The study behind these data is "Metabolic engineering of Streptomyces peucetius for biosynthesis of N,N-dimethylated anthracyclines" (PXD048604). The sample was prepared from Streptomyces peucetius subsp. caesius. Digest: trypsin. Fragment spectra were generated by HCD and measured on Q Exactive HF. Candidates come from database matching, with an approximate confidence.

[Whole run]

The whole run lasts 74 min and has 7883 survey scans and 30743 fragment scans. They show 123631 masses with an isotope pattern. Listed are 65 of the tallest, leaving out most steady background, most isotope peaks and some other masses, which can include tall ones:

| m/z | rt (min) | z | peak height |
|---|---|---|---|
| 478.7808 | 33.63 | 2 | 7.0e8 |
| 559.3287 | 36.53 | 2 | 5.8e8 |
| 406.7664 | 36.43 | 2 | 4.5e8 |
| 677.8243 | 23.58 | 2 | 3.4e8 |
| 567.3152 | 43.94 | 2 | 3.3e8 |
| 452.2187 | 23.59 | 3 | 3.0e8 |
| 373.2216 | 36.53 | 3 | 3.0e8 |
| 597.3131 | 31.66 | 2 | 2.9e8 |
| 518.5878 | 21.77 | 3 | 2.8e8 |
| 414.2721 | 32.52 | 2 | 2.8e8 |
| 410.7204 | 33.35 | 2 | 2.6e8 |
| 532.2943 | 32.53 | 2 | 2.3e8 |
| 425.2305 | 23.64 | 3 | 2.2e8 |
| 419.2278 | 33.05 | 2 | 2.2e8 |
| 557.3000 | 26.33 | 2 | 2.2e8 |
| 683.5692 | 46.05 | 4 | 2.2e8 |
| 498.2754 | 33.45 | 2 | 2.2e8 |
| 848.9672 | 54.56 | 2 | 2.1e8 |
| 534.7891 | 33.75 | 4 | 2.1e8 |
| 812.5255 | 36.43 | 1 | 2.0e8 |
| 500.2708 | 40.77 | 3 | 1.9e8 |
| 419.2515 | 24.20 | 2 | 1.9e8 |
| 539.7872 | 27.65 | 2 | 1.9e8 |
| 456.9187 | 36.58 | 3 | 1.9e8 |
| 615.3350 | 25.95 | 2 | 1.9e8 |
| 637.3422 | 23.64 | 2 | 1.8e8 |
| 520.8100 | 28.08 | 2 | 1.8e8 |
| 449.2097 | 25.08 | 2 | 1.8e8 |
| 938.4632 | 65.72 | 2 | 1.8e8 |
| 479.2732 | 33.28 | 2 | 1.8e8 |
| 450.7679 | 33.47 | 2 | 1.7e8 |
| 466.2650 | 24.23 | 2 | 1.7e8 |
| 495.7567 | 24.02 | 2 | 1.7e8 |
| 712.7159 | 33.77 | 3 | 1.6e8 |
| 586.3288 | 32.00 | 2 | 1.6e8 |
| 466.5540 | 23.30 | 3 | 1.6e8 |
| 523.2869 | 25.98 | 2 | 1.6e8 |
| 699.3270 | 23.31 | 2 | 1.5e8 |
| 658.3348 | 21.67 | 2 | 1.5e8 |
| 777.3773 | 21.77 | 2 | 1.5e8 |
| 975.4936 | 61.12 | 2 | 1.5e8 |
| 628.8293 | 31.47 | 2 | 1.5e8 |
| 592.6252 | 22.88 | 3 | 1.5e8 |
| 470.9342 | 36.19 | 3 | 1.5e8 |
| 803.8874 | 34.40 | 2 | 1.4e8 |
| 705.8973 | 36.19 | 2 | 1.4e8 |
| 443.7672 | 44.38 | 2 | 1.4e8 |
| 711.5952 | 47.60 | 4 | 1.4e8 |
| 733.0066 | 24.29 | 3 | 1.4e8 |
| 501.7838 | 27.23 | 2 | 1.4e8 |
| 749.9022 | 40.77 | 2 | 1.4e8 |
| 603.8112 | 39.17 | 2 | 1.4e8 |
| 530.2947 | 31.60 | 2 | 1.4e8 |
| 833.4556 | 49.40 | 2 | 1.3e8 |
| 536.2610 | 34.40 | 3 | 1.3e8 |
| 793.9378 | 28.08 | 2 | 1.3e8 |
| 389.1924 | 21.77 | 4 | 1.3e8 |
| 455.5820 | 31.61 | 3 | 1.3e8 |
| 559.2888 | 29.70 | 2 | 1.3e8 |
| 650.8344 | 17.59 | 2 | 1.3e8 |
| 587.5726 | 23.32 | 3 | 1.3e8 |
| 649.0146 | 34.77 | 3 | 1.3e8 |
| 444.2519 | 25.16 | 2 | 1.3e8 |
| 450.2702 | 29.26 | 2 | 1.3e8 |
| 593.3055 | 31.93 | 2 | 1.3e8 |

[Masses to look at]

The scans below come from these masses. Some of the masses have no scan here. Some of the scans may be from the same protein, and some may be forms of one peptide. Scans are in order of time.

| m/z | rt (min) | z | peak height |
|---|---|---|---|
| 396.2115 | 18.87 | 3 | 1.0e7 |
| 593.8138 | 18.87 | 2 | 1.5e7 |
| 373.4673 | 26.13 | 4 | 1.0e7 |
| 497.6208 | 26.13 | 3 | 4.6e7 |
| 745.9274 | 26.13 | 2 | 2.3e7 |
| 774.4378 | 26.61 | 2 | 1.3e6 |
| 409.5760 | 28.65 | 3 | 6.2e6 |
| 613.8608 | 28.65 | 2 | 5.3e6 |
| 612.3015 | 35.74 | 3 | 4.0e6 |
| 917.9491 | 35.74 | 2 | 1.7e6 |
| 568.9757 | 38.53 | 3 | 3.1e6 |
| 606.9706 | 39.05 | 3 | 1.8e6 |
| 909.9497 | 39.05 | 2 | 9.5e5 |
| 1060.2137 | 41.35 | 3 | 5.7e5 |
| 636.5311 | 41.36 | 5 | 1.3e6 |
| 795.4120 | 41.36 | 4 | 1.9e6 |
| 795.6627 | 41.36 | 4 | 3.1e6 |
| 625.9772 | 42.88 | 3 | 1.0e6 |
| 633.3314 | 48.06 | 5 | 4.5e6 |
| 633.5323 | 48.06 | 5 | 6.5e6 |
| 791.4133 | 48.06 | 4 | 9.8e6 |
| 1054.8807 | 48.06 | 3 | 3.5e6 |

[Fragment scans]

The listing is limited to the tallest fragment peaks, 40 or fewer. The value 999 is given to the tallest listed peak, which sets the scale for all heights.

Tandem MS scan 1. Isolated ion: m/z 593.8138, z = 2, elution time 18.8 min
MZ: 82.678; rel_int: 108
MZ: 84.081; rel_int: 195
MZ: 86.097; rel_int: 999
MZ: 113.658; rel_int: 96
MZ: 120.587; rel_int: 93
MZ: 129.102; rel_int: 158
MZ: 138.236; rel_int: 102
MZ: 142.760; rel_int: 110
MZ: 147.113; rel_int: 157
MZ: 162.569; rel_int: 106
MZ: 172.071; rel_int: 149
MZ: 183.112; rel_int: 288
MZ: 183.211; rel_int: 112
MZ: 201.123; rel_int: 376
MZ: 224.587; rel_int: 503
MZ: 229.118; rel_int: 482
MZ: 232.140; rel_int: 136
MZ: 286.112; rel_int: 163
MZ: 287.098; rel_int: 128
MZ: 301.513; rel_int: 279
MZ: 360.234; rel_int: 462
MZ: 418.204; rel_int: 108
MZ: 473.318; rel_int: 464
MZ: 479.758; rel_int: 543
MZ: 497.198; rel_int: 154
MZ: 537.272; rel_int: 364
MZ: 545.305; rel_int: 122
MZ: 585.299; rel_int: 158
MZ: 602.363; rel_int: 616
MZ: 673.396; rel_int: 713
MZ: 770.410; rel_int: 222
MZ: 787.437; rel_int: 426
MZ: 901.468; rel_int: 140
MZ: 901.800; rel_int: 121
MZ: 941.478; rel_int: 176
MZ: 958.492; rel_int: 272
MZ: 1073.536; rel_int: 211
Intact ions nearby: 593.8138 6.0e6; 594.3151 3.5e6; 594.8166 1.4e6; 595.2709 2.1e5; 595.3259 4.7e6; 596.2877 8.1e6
Labelled peaks: 84.081: K-NH3 immonium, 86.097: L/I immonium, 129.102: y1-H2O, 147.113: y1, 172.071: internal GN, 201.123: a2, 229.118: b2, 286.112: internal GNN, 287.098: internal DGN, 360.234: y3, 473.318: y4, 479.758: y9^2, 497.198: b5-NH3, 537.272: y10^2, 585.299: parent-NH3^2, 602.363: y5, 673.396: y6, 770.410: y7-NH3, 787.437: y7, 901.468: y8, 941.478: y9-NH3, 958.492: y9, 1073.536: y10
Matches:
1. LDGNNAELGRK	confident
Protein: Succinate--CoA ligase [ADP-forming] subunit beta (sucC, A0ABY6IA98)

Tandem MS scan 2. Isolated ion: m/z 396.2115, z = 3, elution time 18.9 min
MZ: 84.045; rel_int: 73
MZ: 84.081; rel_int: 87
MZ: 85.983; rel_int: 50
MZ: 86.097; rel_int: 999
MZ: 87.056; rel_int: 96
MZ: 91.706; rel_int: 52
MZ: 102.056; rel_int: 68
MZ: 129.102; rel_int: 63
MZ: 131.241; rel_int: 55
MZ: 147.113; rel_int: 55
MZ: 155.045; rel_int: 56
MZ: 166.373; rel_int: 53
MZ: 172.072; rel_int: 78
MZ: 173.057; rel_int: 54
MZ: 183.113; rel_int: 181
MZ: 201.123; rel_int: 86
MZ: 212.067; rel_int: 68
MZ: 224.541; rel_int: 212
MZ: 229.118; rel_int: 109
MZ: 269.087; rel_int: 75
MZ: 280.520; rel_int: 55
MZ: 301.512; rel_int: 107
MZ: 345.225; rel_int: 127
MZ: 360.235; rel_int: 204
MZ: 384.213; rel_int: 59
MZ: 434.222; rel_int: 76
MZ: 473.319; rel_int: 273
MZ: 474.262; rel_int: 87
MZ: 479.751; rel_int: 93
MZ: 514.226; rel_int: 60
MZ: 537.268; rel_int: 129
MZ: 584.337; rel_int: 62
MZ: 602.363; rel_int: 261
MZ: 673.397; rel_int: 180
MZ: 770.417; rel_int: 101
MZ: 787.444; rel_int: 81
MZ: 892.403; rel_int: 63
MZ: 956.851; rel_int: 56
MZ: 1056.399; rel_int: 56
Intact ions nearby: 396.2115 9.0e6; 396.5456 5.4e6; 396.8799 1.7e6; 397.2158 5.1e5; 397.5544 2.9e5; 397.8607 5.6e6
Same neutral mass as scan 1, in a different charge state and at about the same time. The peaks in common include scan 1's y1, y3, y4, y5, y6, y7, y9^2 and y10^2.
Labelled peaks: 84.045: E-H2O immonium, 84.081: K-NH3 immonium, 86.097: L/I immonium, 87.056: N immonium, 102.056: E immonium, 129.102: y1-H2O, 147.113: y1, 172.072: internal GN, 173.057: internal DG, 201.123: a2, 229.118: b2, 360.235: y3, 473.319: y4, 479.751: y9^2, 514.226: b5, 537.268: y10^2, 602.363: y5, 673.397: y6, 770.417: y7-NH3, 787.444: y7
Matches:
1. LDGNNAELGRK	confident
Protein: Succinate--CoA ligase [ADP-forming] subunit beta (sucC, A0ABY6IA98)

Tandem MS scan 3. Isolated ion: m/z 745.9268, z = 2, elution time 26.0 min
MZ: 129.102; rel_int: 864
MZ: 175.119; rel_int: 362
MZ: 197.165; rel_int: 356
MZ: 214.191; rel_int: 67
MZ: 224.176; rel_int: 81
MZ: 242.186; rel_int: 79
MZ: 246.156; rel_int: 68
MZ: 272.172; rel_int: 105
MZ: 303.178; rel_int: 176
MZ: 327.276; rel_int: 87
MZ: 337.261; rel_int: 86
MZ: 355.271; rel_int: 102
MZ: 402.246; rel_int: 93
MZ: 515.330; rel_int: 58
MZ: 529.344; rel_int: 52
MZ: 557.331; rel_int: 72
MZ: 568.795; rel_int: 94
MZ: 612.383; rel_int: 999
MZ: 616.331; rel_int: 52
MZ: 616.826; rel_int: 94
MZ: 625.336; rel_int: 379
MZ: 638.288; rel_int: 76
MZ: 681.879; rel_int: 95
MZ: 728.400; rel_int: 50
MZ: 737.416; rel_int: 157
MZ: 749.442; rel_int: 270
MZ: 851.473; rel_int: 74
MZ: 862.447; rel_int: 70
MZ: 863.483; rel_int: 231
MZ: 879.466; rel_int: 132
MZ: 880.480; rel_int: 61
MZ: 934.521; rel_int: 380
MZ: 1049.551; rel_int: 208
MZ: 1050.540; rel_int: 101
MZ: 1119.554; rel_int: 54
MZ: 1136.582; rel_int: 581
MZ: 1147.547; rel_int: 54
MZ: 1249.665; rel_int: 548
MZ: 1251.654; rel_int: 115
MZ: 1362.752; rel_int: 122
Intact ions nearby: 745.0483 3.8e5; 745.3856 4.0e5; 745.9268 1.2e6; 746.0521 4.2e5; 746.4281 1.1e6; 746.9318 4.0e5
Labelled peaks: 175.119: y1, 214.191: a2, 224.176: b2-H2O, 242.186: b2, 303.178: y2, 327.276: a3, 337.261: b3-H2O, 355.271: b3, 402.246: y3, 515.330: y4, 557.331: b5, 568.795: y10^2, 612.383: y5, 616.331: y11-H2O^2, 616.826: y11-NH3^2, 625.336: y11^2, 681.879: y12^2, 737.416: parent-NH3^2, 749.442: y6, 851.473: a8, 862.447: b8-NH3, 863.483: y7, 879.466: b8, 934.521: y8, 1049.551: y9, 1119.554: y10-NH3, 1136.582: y10, 1249.665: y11, 1362.752: y12
Matches:
1. KILSDANHPLVQR	confident
Protein: Succinate--CoA ligase [ADP-forming] subunit beta (sucC, A0ABY6IA98)

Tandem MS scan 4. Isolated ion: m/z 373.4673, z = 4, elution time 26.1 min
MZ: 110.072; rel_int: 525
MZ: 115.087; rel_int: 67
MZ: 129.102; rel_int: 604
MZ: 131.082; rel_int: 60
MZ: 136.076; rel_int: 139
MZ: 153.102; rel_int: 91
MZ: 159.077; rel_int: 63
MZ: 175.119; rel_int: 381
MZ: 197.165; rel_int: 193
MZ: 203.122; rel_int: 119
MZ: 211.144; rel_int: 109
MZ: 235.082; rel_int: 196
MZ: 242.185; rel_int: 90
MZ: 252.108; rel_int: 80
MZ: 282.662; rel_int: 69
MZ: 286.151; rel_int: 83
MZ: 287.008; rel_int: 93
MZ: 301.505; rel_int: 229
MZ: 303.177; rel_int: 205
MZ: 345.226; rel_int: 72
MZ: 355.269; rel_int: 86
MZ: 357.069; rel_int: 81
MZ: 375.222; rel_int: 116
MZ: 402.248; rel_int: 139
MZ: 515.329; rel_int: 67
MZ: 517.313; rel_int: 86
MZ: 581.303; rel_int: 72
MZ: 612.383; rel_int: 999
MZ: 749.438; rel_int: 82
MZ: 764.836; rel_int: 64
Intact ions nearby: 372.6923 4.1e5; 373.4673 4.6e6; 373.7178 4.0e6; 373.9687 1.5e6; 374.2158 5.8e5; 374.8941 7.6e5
Same neutral mass as scan 3, in a different charge state and at about the same time. Shared peaks include scan 3's b2, b3, y1, y2, y3, y4, y5 and y6.
Labelled peaks: 110.072: H immonium, 175.119: y1, 211.144: internal PL, 242.185: b2, 252.108: internal NH, 286.151: y2-NH3, 303.177: y2, 355.269: b3, 375.222: y6^2, 402.248: y3, 515.329: y4, 612.383: y5, 749.438: y6
Matches:
1. KILSDANHPLVQR	confident
Protein: Succinate--CoA ligase [ADP-forming] subunit beta (sucC, A0ABY6IA98)

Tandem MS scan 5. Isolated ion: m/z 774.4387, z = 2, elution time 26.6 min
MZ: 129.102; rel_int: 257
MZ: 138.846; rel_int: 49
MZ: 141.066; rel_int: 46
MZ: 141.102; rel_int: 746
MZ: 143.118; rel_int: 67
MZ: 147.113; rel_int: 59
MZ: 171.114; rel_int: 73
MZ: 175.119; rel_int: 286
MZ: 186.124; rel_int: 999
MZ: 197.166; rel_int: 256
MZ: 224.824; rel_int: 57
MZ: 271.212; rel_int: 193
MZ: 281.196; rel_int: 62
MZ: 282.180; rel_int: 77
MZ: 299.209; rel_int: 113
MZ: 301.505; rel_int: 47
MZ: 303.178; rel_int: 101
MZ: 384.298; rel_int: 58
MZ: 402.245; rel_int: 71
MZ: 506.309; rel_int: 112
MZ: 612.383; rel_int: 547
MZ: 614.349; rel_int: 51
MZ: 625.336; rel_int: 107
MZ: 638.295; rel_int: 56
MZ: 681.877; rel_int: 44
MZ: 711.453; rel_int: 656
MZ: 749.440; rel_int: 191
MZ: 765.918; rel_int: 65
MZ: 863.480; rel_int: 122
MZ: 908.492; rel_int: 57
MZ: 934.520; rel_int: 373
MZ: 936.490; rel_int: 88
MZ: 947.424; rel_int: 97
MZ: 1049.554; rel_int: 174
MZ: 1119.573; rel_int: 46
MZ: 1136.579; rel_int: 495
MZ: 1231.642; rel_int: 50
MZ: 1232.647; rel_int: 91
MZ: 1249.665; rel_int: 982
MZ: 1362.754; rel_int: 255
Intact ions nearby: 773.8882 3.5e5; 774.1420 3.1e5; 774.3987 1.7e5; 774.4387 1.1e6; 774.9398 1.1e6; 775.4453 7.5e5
Against scan 4, this peptide measures about 57.02 Da heavier. Recurring here: scan 4's y1, y2, y3, y5 and y6. Moved by the same mass: scan 4's b2 to 299.209.
Labelled peaks: 175.119: y1, 186.124: b1, 271.212: a2, 281.196: b2-H2O, 282.180: b2-NH3, 299.209: b2, 303.178: y2, 384.298: a3, 402.245: y3, 612.383: y5, 614.349: b5, 625.336: y11^2, 681.877: y12^2, 749.440: y6, 765.918: parent-NH3^2, 863.480: y7, 908.492: a8, 934.520: y8, 936.490: b8, 1049.554: y9, 1136.579: y10, 1231.642: y11-H2O, 1232.647: y11-NH3, 1249.665: y11, 1362.754: y12
Matches:
1. [Carbamidomethyl]-KILSDANHPLVQR	tentative
2. K[Carbamidomethyl]ILSDANHPLVQR	tentative
Protein: Succinate--CoA ligase [ADP-forming] subunit beta (sucC, A0ABY6IA98)

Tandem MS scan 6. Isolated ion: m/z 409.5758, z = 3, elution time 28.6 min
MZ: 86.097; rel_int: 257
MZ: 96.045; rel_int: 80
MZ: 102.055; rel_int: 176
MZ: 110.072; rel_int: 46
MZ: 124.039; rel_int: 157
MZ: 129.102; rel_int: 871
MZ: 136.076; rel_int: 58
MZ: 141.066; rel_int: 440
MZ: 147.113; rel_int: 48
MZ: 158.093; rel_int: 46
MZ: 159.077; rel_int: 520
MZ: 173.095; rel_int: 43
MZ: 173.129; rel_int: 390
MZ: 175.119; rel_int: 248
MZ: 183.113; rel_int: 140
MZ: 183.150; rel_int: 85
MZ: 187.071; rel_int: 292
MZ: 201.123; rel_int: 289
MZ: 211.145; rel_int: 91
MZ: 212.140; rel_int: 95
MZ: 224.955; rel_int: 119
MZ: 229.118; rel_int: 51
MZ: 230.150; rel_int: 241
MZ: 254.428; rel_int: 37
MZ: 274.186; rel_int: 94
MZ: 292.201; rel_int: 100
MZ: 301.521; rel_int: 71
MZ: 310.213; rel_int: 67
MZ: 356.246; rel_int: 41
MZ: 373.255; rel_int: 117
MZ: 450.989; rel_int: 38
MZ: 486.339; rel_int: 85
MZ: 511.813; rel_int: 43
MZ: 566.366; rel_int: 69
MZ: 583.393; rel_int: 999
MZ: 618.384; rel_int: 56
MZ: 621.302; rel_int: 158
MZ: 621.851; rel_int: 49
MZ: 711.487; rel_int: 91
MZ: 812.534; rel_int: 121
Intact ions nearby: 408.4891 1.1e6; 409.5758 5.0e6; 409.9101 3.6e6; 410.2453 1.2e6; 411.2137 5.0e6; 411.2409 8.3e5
Labelled peaks: 86.097: L/I immonium, 102.055: E immonium, 158.093: y1-NH3, 159.077: a2, 173.129: internal VT-CO, 175.119: y1, 183.113: internal VT-H2O, 183.150: internal PL-CO, 187.071: b2, 201.123: internal VT, 211.145: internal PL, 212.140: internal TK-H2O, 229.118: internal EV, 230.150: internal TK, 274.186: y2, 292.201: y5^2, 310.213: internal PLV, 356.246: y6^2, 373.255: y3, 486.339: y4, 566.366: y5-NH3, 583.393: y5, 711.487: y6, 812.534: y7
Matches:
1. GEEVTKPLVVR	confident
Protein: Succinate--CoA ligase [ADP-forming] subunit beta (sucC, A0ABY6IA98)

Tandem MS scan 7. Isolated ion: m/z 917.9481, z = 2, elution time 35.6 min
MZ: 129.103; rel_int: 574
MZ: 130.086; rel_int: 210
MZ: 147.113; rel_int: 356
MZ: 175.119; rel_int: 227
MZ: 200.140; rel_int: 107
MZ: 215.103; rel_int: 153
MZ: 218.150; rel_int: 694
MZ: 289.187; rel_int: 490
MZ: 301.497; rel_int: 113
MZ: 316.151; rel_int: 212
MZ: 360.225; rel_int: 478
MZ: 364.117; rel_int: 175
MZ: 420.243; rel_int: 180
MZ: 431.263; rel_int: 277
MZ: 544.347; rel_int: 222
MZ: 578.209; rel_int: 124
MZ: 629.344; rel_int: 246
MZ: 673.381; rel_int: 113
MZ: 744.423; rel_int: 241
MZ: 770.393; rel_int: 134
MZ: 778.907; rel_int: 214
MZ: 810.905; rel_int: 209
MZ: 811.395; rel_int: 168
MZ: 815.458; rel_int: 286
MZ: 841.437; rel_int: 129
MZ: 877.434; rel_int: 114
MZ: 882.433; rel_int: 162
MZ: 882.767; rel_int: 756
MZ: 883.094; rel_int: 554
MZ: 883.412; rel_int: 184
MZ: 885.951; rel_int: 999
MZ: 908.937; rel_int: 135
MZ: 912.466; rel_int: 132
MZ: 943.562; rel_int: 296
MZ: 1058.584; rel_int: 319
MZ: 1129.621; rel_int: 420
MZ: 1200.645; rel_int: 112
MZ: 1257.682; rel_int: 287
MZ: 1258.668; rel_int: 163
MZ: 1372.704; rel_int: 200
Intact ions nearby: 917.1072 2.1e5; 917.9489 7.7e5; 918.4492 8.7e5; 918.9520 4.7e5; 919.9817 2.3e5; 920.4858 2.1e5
Labelled peaks: 129.103: y1-H2O, 130.086: y1-NH3, 147.113: y1, 200.140: y2-H2O, 215.103: b2, 218.150: y2, 289.187: y3, 316.151: b3, 360.225: y4, 364.117: internal DTM[Oxidation], 431.263: y5, 544.347: y6, 578.209: b5, 629.344: y14^2, 673.381: y7, 744.423: y8, 810.905: y17^2, 815.458: y9, 885.951: parent-CH4SO^2, 908.937: parent-H2O^2, 943.562: y10, 1058.584: y11, 1129.621: y12, 1200.645: y13, 1257.682: y14, 1372.704: y15
Matches:
1. VDTM[Oxidation]DGAADKAAELAAAAK	confident
Protein: Succinate--CoA ligase [ADP-forming] subunit beta (sucC, A0ABY6IA98)

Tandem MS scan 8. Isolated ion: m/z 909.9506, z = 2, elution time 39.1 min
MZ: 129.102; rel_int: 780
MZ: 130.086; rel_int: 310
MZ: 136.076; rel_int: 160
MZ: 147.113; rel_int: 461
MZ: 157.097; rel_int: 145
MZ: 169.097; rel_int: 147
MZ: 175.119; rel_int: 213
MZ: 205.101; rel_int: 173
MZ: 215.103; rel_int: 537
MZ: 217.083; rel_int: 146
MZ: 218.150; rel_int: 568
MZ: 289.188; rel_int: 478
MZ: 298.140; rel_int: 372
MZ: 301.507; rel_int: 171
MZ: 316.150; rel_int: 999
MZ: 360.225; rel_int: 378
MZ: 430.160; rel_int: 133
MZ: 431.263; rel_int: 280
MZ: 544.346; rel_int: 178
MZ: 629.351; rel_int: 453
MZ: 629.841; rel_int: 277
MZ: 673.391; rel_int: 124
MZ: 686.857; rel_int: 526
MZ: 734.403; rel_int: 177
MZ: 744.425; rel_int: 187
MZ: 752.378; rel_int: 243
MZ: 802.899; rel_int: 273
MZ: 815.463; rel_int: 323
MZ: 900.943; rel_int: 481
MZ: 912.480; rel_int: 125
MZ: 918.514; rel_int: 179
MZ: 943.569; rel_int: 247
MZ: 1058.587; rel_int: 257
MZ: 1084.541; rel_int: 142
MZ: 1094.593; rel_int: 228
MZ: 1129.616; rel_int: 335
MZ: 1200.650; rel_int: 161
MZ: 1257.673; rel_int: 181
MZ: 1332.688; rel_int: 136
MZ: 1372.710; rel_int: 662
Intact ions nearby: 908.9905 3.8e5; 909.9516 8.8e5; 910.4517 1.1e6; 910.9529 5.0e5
Relative to scan 7, the neutral mass is about 15.99 Da lighter. Shared peaks include that scan's y7, y8, y9, y11, y12, y13, y14 and y15. Shifted by that mass, divided by the ion's charge: that scan's y17^2 to 802.899.
Labelled peaks: 129.102: y1-H2O, 130.086: y1-NH3, 147.113: y1, 215.103: b2, 217.083: internal DT, 218.150: y2, 289.188: y3, 298.140: b3-H2O, 316.150: b3, 360.225: y4, 431.263: y5, 544.346: y6, 673.391: y7, 686.857: y15^2, 744.425: y8, 752.378: y16^2, 802.899: y17^2, 815.463: y9, 900.943: parent-H2O^2, 1058.587: y11, 1129.616: y12, 1200.650: y13, 1257.673: y14, 1372.710: y15
Matches:
1. VDTMDGAADKAAELAAAAK	confident
Protein: Succinate--CoA ligase [ADP-forming] subunit beta (sucC, A0ABY6IA98)

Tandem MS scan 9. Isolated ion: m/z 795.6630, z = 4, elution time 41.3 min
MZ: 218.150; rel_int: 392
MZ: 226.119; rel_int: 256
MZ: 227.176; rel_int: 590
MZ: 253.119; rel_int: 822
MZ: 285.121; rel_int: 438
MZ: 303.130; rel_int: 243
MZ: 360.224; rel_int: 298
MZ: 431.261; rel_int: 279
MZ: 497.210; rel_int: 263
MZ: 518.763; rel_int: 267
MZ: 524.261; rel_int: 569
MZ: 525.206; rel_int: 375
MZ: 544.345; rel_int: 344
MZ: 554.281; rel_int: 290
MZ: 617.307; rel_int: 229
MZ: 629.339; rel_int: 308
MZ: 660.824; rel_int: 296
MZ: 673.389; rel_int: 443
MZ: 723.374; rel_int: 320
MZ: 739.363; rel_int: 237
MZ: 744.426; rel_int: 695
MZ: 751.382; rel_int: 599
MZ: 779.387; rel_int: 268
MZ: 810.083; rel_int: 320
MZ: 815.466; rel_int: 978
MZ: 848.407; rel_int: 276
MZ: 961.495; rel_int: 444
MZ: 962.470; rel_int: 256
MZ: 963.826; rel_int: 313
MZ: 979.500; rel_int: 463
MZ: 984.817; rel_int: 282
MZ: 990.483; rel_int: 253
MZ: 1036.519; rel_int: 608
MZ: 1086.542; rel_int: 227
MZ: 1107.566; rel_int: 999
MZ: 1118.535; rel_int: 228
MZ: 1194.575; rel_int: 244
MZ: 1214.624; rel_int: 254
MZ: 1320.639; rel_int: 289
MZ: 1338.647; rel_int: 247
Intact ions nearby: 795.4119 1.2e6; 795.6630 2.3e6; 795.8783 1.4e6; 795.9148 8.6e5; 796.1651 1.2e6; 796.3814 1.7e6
Labelled peaks: 218.150: y2, 227.176: b2, 360.224: y4, 431.261: y5, 544.345: y6, 629.339: y14^2, 673.389: y7, 723.374: a7, 744.426: y8, 751.382: b7, 810.083: y24^3, 815.466: y9, 984.817: y29^3, 1118.535: b21^2, 1214.624: y24^2
Matches:
1. ILSDANHPLVQRVDTM[Oxidation]DGAADKAAELAAAAK via the M+1 peak	fairly confident
Protein: Succinate--CoA ligase [ADP-forming] subunit beta (sucC, A0ABY6IA98)

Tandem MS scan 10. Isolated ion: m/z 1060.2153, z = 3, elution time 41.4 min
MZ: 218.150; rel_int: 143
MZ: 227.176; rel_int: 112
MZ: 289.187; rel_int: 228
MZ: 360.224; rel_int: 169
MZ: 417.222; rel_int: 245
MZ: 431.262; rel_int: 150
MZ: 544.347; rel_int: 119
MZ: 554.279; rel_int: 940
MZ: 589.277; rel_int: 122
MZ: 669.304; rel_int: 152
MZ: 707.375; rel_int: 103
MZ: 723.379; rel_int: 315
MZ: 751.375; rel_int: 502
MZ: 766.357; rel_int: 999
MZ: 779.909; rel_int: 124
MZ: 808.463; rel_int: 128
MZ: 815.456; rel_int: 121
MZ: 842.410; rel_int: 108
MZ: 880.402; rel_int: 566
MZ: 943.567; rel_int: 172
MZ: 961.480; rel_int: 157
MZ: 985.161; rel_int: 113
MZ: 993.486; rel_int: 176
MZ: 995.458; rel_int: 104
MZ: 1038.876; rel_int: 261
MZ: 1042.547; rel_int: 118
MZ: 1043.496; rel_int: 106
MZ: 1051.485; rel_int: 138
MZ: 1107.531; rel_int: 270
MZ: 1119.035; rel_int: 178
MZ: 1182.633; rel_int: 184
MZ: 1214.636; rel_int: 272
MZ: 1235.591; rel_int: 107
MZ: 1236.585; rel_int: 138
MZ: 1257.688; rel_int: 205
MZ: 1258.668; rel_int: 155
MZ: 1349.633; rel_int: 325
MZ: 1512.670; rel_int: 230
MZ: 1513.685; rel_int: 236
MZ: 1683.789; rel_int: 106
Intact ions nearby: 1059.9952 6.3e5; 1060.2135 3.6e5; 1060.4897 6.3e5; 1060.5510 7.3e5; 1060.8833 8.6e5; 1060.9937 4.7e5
Relative to scan 7, this peptide measures about 1343.74 Da heavier. Shared peaks include scan 7's y2, y3, y4, y5, y6, y9, y10 and y14.
Labelled peaks: 218.150: y2, 227.176: b2, 289.187: y3, 360.224: y4, 431.262: y5, 544.347: y6, 723.379: a7, 751.375: b7, 779.909: b14^2, 815.456: y9, 943.567: y10, 961.480: b17^2, 1038.876: parent-CH4SO^3, 1182.633: y13-H2O, 1214.636: y24^2, 1257.688: y14
Matches:
1. ILSDANHPLVQRVDTM[Oxidation]DGAADKAAELAAAAK	fairly confident
Protein: Succinate--CoA ligase [ADP-forming] subunit beta (sucC, A0ABY6IA98)

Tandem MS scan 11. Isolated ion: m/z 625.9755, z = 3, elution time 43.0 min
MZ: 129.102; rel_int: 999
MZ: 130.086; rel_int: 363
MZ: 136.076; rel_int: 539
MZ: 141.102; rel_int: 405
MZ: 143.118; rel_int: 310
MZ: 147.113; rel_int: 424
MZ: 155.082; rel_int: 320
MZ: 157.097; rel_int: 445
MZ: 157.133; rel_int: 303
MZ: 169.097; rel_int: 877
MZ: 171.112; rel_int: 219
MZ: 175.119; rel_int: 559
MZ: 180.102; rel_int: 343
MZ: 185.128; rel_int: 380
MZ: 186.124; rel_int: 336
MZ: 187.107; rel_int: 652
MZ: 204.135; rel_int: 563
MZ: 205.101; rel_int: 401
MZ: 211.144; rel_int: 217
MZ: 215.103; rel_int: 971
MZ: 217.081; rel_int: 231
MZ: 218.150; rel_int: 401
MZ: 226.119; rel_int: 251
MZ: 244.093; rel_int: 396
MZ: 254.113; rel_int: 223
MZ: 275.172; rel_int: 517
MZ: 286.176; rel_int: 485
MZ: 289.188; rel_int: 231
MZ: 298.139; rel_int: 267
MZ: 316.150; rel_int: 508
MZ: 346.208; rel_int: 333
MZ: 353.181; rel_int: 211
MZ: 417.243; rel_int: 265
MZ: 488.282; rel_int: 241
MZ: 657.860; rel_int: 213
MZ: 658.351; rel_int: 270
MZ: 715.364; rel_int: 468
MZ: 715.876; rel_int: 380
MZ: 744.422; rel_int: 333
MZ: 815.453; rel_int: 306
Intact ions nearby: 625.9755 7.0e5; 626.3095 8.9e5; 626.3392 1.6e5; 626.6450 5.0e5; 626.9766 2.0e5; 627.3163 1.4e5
Labelled peaks: no assignments
Matches: none found

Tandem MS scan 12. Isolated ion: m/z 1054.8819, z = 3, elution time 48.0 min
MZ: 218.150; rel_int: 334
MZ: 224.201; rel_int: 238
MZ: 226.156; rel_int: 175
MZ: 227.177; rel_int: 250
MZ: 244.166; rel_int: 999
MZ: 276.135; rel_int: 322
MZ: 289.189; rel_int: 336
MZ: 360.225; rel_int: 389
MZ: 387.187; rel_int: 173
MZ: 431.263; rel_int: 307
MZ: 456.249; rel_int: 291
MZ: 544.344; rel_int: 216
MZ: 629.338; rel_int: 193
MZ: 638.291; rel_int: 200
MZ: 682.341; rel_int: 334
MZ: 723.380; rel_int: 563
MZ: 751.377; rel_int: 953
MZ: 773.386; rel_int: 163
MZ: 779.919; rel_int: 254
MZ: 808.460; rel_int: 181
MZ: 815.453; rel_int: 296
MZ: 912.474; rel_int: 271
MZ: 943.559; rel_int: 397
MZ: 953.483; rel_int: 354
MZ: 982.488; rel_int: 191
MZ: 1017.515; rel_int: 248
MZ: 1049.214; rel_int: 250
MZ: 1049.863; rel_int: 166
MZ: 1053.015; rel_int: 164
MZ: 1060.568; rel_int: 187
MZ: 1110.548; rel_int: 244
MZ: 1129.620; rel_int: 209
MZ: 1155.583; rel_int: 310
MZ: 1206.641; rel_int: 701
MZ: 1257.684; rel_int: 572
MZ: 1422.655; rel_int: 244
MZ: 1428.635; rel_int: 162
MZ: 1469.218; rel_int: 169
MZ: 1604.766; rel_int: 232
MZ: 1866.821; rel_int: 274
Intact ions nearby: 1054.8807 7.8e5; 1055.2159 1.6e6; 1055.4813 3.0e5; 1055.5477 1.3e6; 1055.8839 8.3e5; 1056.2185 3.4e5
Compared with scan 10, this peptide measures about 16.00 Da lighter. The peaks in common include that scan's y2, y3, y4, y5, y6, y9, y10 and y14. Shifted by that mass, divided by the ion's charge: scan 10's b17^2 to 953.483, y24^2 to 1206.641.
Labelled peaks: 218.150: y2, 227.177: b2, 289.189: y3, 360.225: y4, 387.187: internal LSDA, 431.263: y5, 544.344: y6, 629.338: y14^2, 723.380: a7, 751.377: b7, 779.919: b14^2, 815.453: y9, 943.559: y10, 953.483: b17^2, 1017.515: b19^2, 1049.214: parent-NH3^3, 1053.015: b20^2, 1060.568: b10, 1110.548: b21^2, 1129.620: y12, 1206.641: y24^2, 1257.684: y14, 1604.766: y17
Matches:
1. ILSDANHPLVQRVDTMDGAADKAAELAAAAK	fairly confident
Protein: Succinate--CoA ligase [ADP-forming] subunit beta (sucC, A0ABY6IA98)

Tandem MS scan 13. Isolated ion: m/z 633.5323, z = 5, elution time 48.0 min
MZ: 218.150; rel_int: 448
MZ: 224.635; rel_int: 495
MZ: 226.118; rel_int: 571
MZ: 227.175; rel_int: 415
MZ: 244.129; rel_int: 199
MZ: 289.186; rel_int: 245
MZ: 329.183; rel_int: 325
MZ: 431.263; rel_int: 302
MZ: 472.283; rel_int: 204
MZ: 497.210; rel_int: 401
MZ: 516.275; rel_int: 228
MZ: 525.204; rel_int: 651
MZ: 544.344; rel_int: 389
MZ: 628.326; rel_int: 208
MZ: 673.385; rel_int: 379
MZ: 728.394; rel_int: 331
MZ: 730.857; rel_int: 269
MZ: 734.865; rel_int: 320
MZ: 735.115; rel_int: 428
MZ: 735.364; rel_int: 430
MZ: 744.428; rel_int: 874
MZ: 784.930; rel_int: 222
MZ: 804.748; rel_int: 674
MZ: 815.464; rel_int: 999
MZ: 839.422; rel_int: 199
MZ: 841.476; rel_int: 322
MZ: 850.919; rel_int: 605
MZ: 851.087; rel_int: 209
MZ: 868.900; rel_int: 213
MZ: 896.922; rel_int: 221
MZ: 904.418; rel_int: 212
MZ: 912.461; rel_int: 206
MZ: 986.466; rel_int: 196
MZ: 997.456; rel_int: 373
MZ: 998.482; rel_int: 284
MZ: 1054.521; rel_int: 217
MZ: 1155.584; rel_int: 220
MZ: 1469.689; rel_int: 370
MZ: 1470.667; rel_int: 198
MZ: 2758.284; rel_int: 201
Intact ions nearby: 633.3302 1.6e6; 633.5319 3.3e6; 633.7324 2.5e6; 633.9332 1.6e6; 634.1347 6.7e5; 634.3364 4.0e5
Labelled peaks: 218.150: y2, 227.175: b2, 289.186: y3, 431.263: y5, 472.283: y10^2, 544.344: y6, 673.385: y7, 744.428: y8, 804.748: y24^3, 815.464: y9
Matches:
1. ILSDANHPLVQRVDTMDGAADKAAELAAAAK via the M+1 peak	fairly confident
Protein: Succinate--CoA ligase [ADP-forming] subunit beta (sucC, A0ABY6IA98)

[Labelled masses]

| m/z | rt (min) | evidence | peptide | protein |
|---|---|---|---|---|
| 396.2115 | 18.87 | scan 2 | LDGNNAELGRK | sucC |
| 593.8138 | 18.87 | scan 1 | LDGNNAELGRK | sucC |
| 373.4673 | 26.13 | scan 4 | KILSDANHPLVQR | sucC |
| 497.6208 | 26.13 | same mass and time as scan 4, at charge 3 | KILSDANHPLVQR | sucC |
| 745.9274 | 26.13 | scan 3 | KILSDANHPLVQR | sucC |
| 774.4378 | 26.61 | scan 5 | [Carbamidomethyl]-KILSDANHPLVQR (site uncertain) | sucC |
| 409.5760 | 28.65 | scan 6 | GEEVTKPLVVR | sucC |
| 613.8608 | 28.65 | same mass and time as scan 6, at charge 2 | GEEVTKPLVVR | sucC |
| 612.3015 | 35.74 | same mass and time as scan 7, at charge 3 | VDTM[Oxidation]DGAADKAAELAAAAK | sucC |
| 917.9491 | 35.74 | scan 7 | VDTM[Oxidation]DGAADKAAELAAAAK | sucC |
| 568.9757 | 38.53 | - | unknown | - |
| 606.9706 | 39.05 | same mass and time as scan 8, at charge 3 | VDTMDGAADKAAELAAAAK | sucC |
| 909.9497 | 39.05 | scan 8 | VDTMDGAADKAAELAAAAK | sucC |
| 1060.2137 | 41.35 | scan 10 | ILSDANHPLVQRVDTM[Oxidation]DGAADKAAELAAAAK | sucC |
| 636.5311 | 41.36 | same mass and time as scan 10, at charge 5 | ILSDANHPLVQRVDTM[Oxidation]DGAADKAAELAAAAK | sucC |
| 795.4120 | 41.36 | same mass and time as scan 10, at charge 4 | ILSDANHPLVQRVDTM[Oxidation]DGAADKAAELAAAAK | sucC |
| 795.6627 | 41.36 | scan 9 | ILSDANHPLVQRVDTM[Oxidation]DGAADKAAELAAAAK via the M+1 peak | sucC |
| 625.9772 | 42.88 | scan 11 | unknown | - |
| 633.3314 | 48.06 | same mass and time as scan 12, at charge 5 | ILSDANHPLVQRVDTMDGAADKAAELAAAAK | sucC |
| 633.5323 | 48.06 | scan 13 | ILSDANHPLVQRVDTMDGAADKAAELAAAAK via the M+1 peak | sucC |
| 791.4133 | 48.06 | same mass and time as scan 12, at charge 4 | ILSDANHPLVQRVDTMDGAADKAAELAAAAK | sucC |
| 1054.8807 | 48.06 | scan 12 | ILSDANHPLVQRVDTMDGAADKAAELAAAAK | sucC |

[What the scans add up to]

- Scans 1, 2, 3, 4, 5, 6, 7, 8, 9, 10, 12 and 13: 5 peptides of Succinate--CoA ligase [ADP-forming] subunit beta (sucC, A0ABY6IA98). These scans cover residues 341-393 of its 393 residues.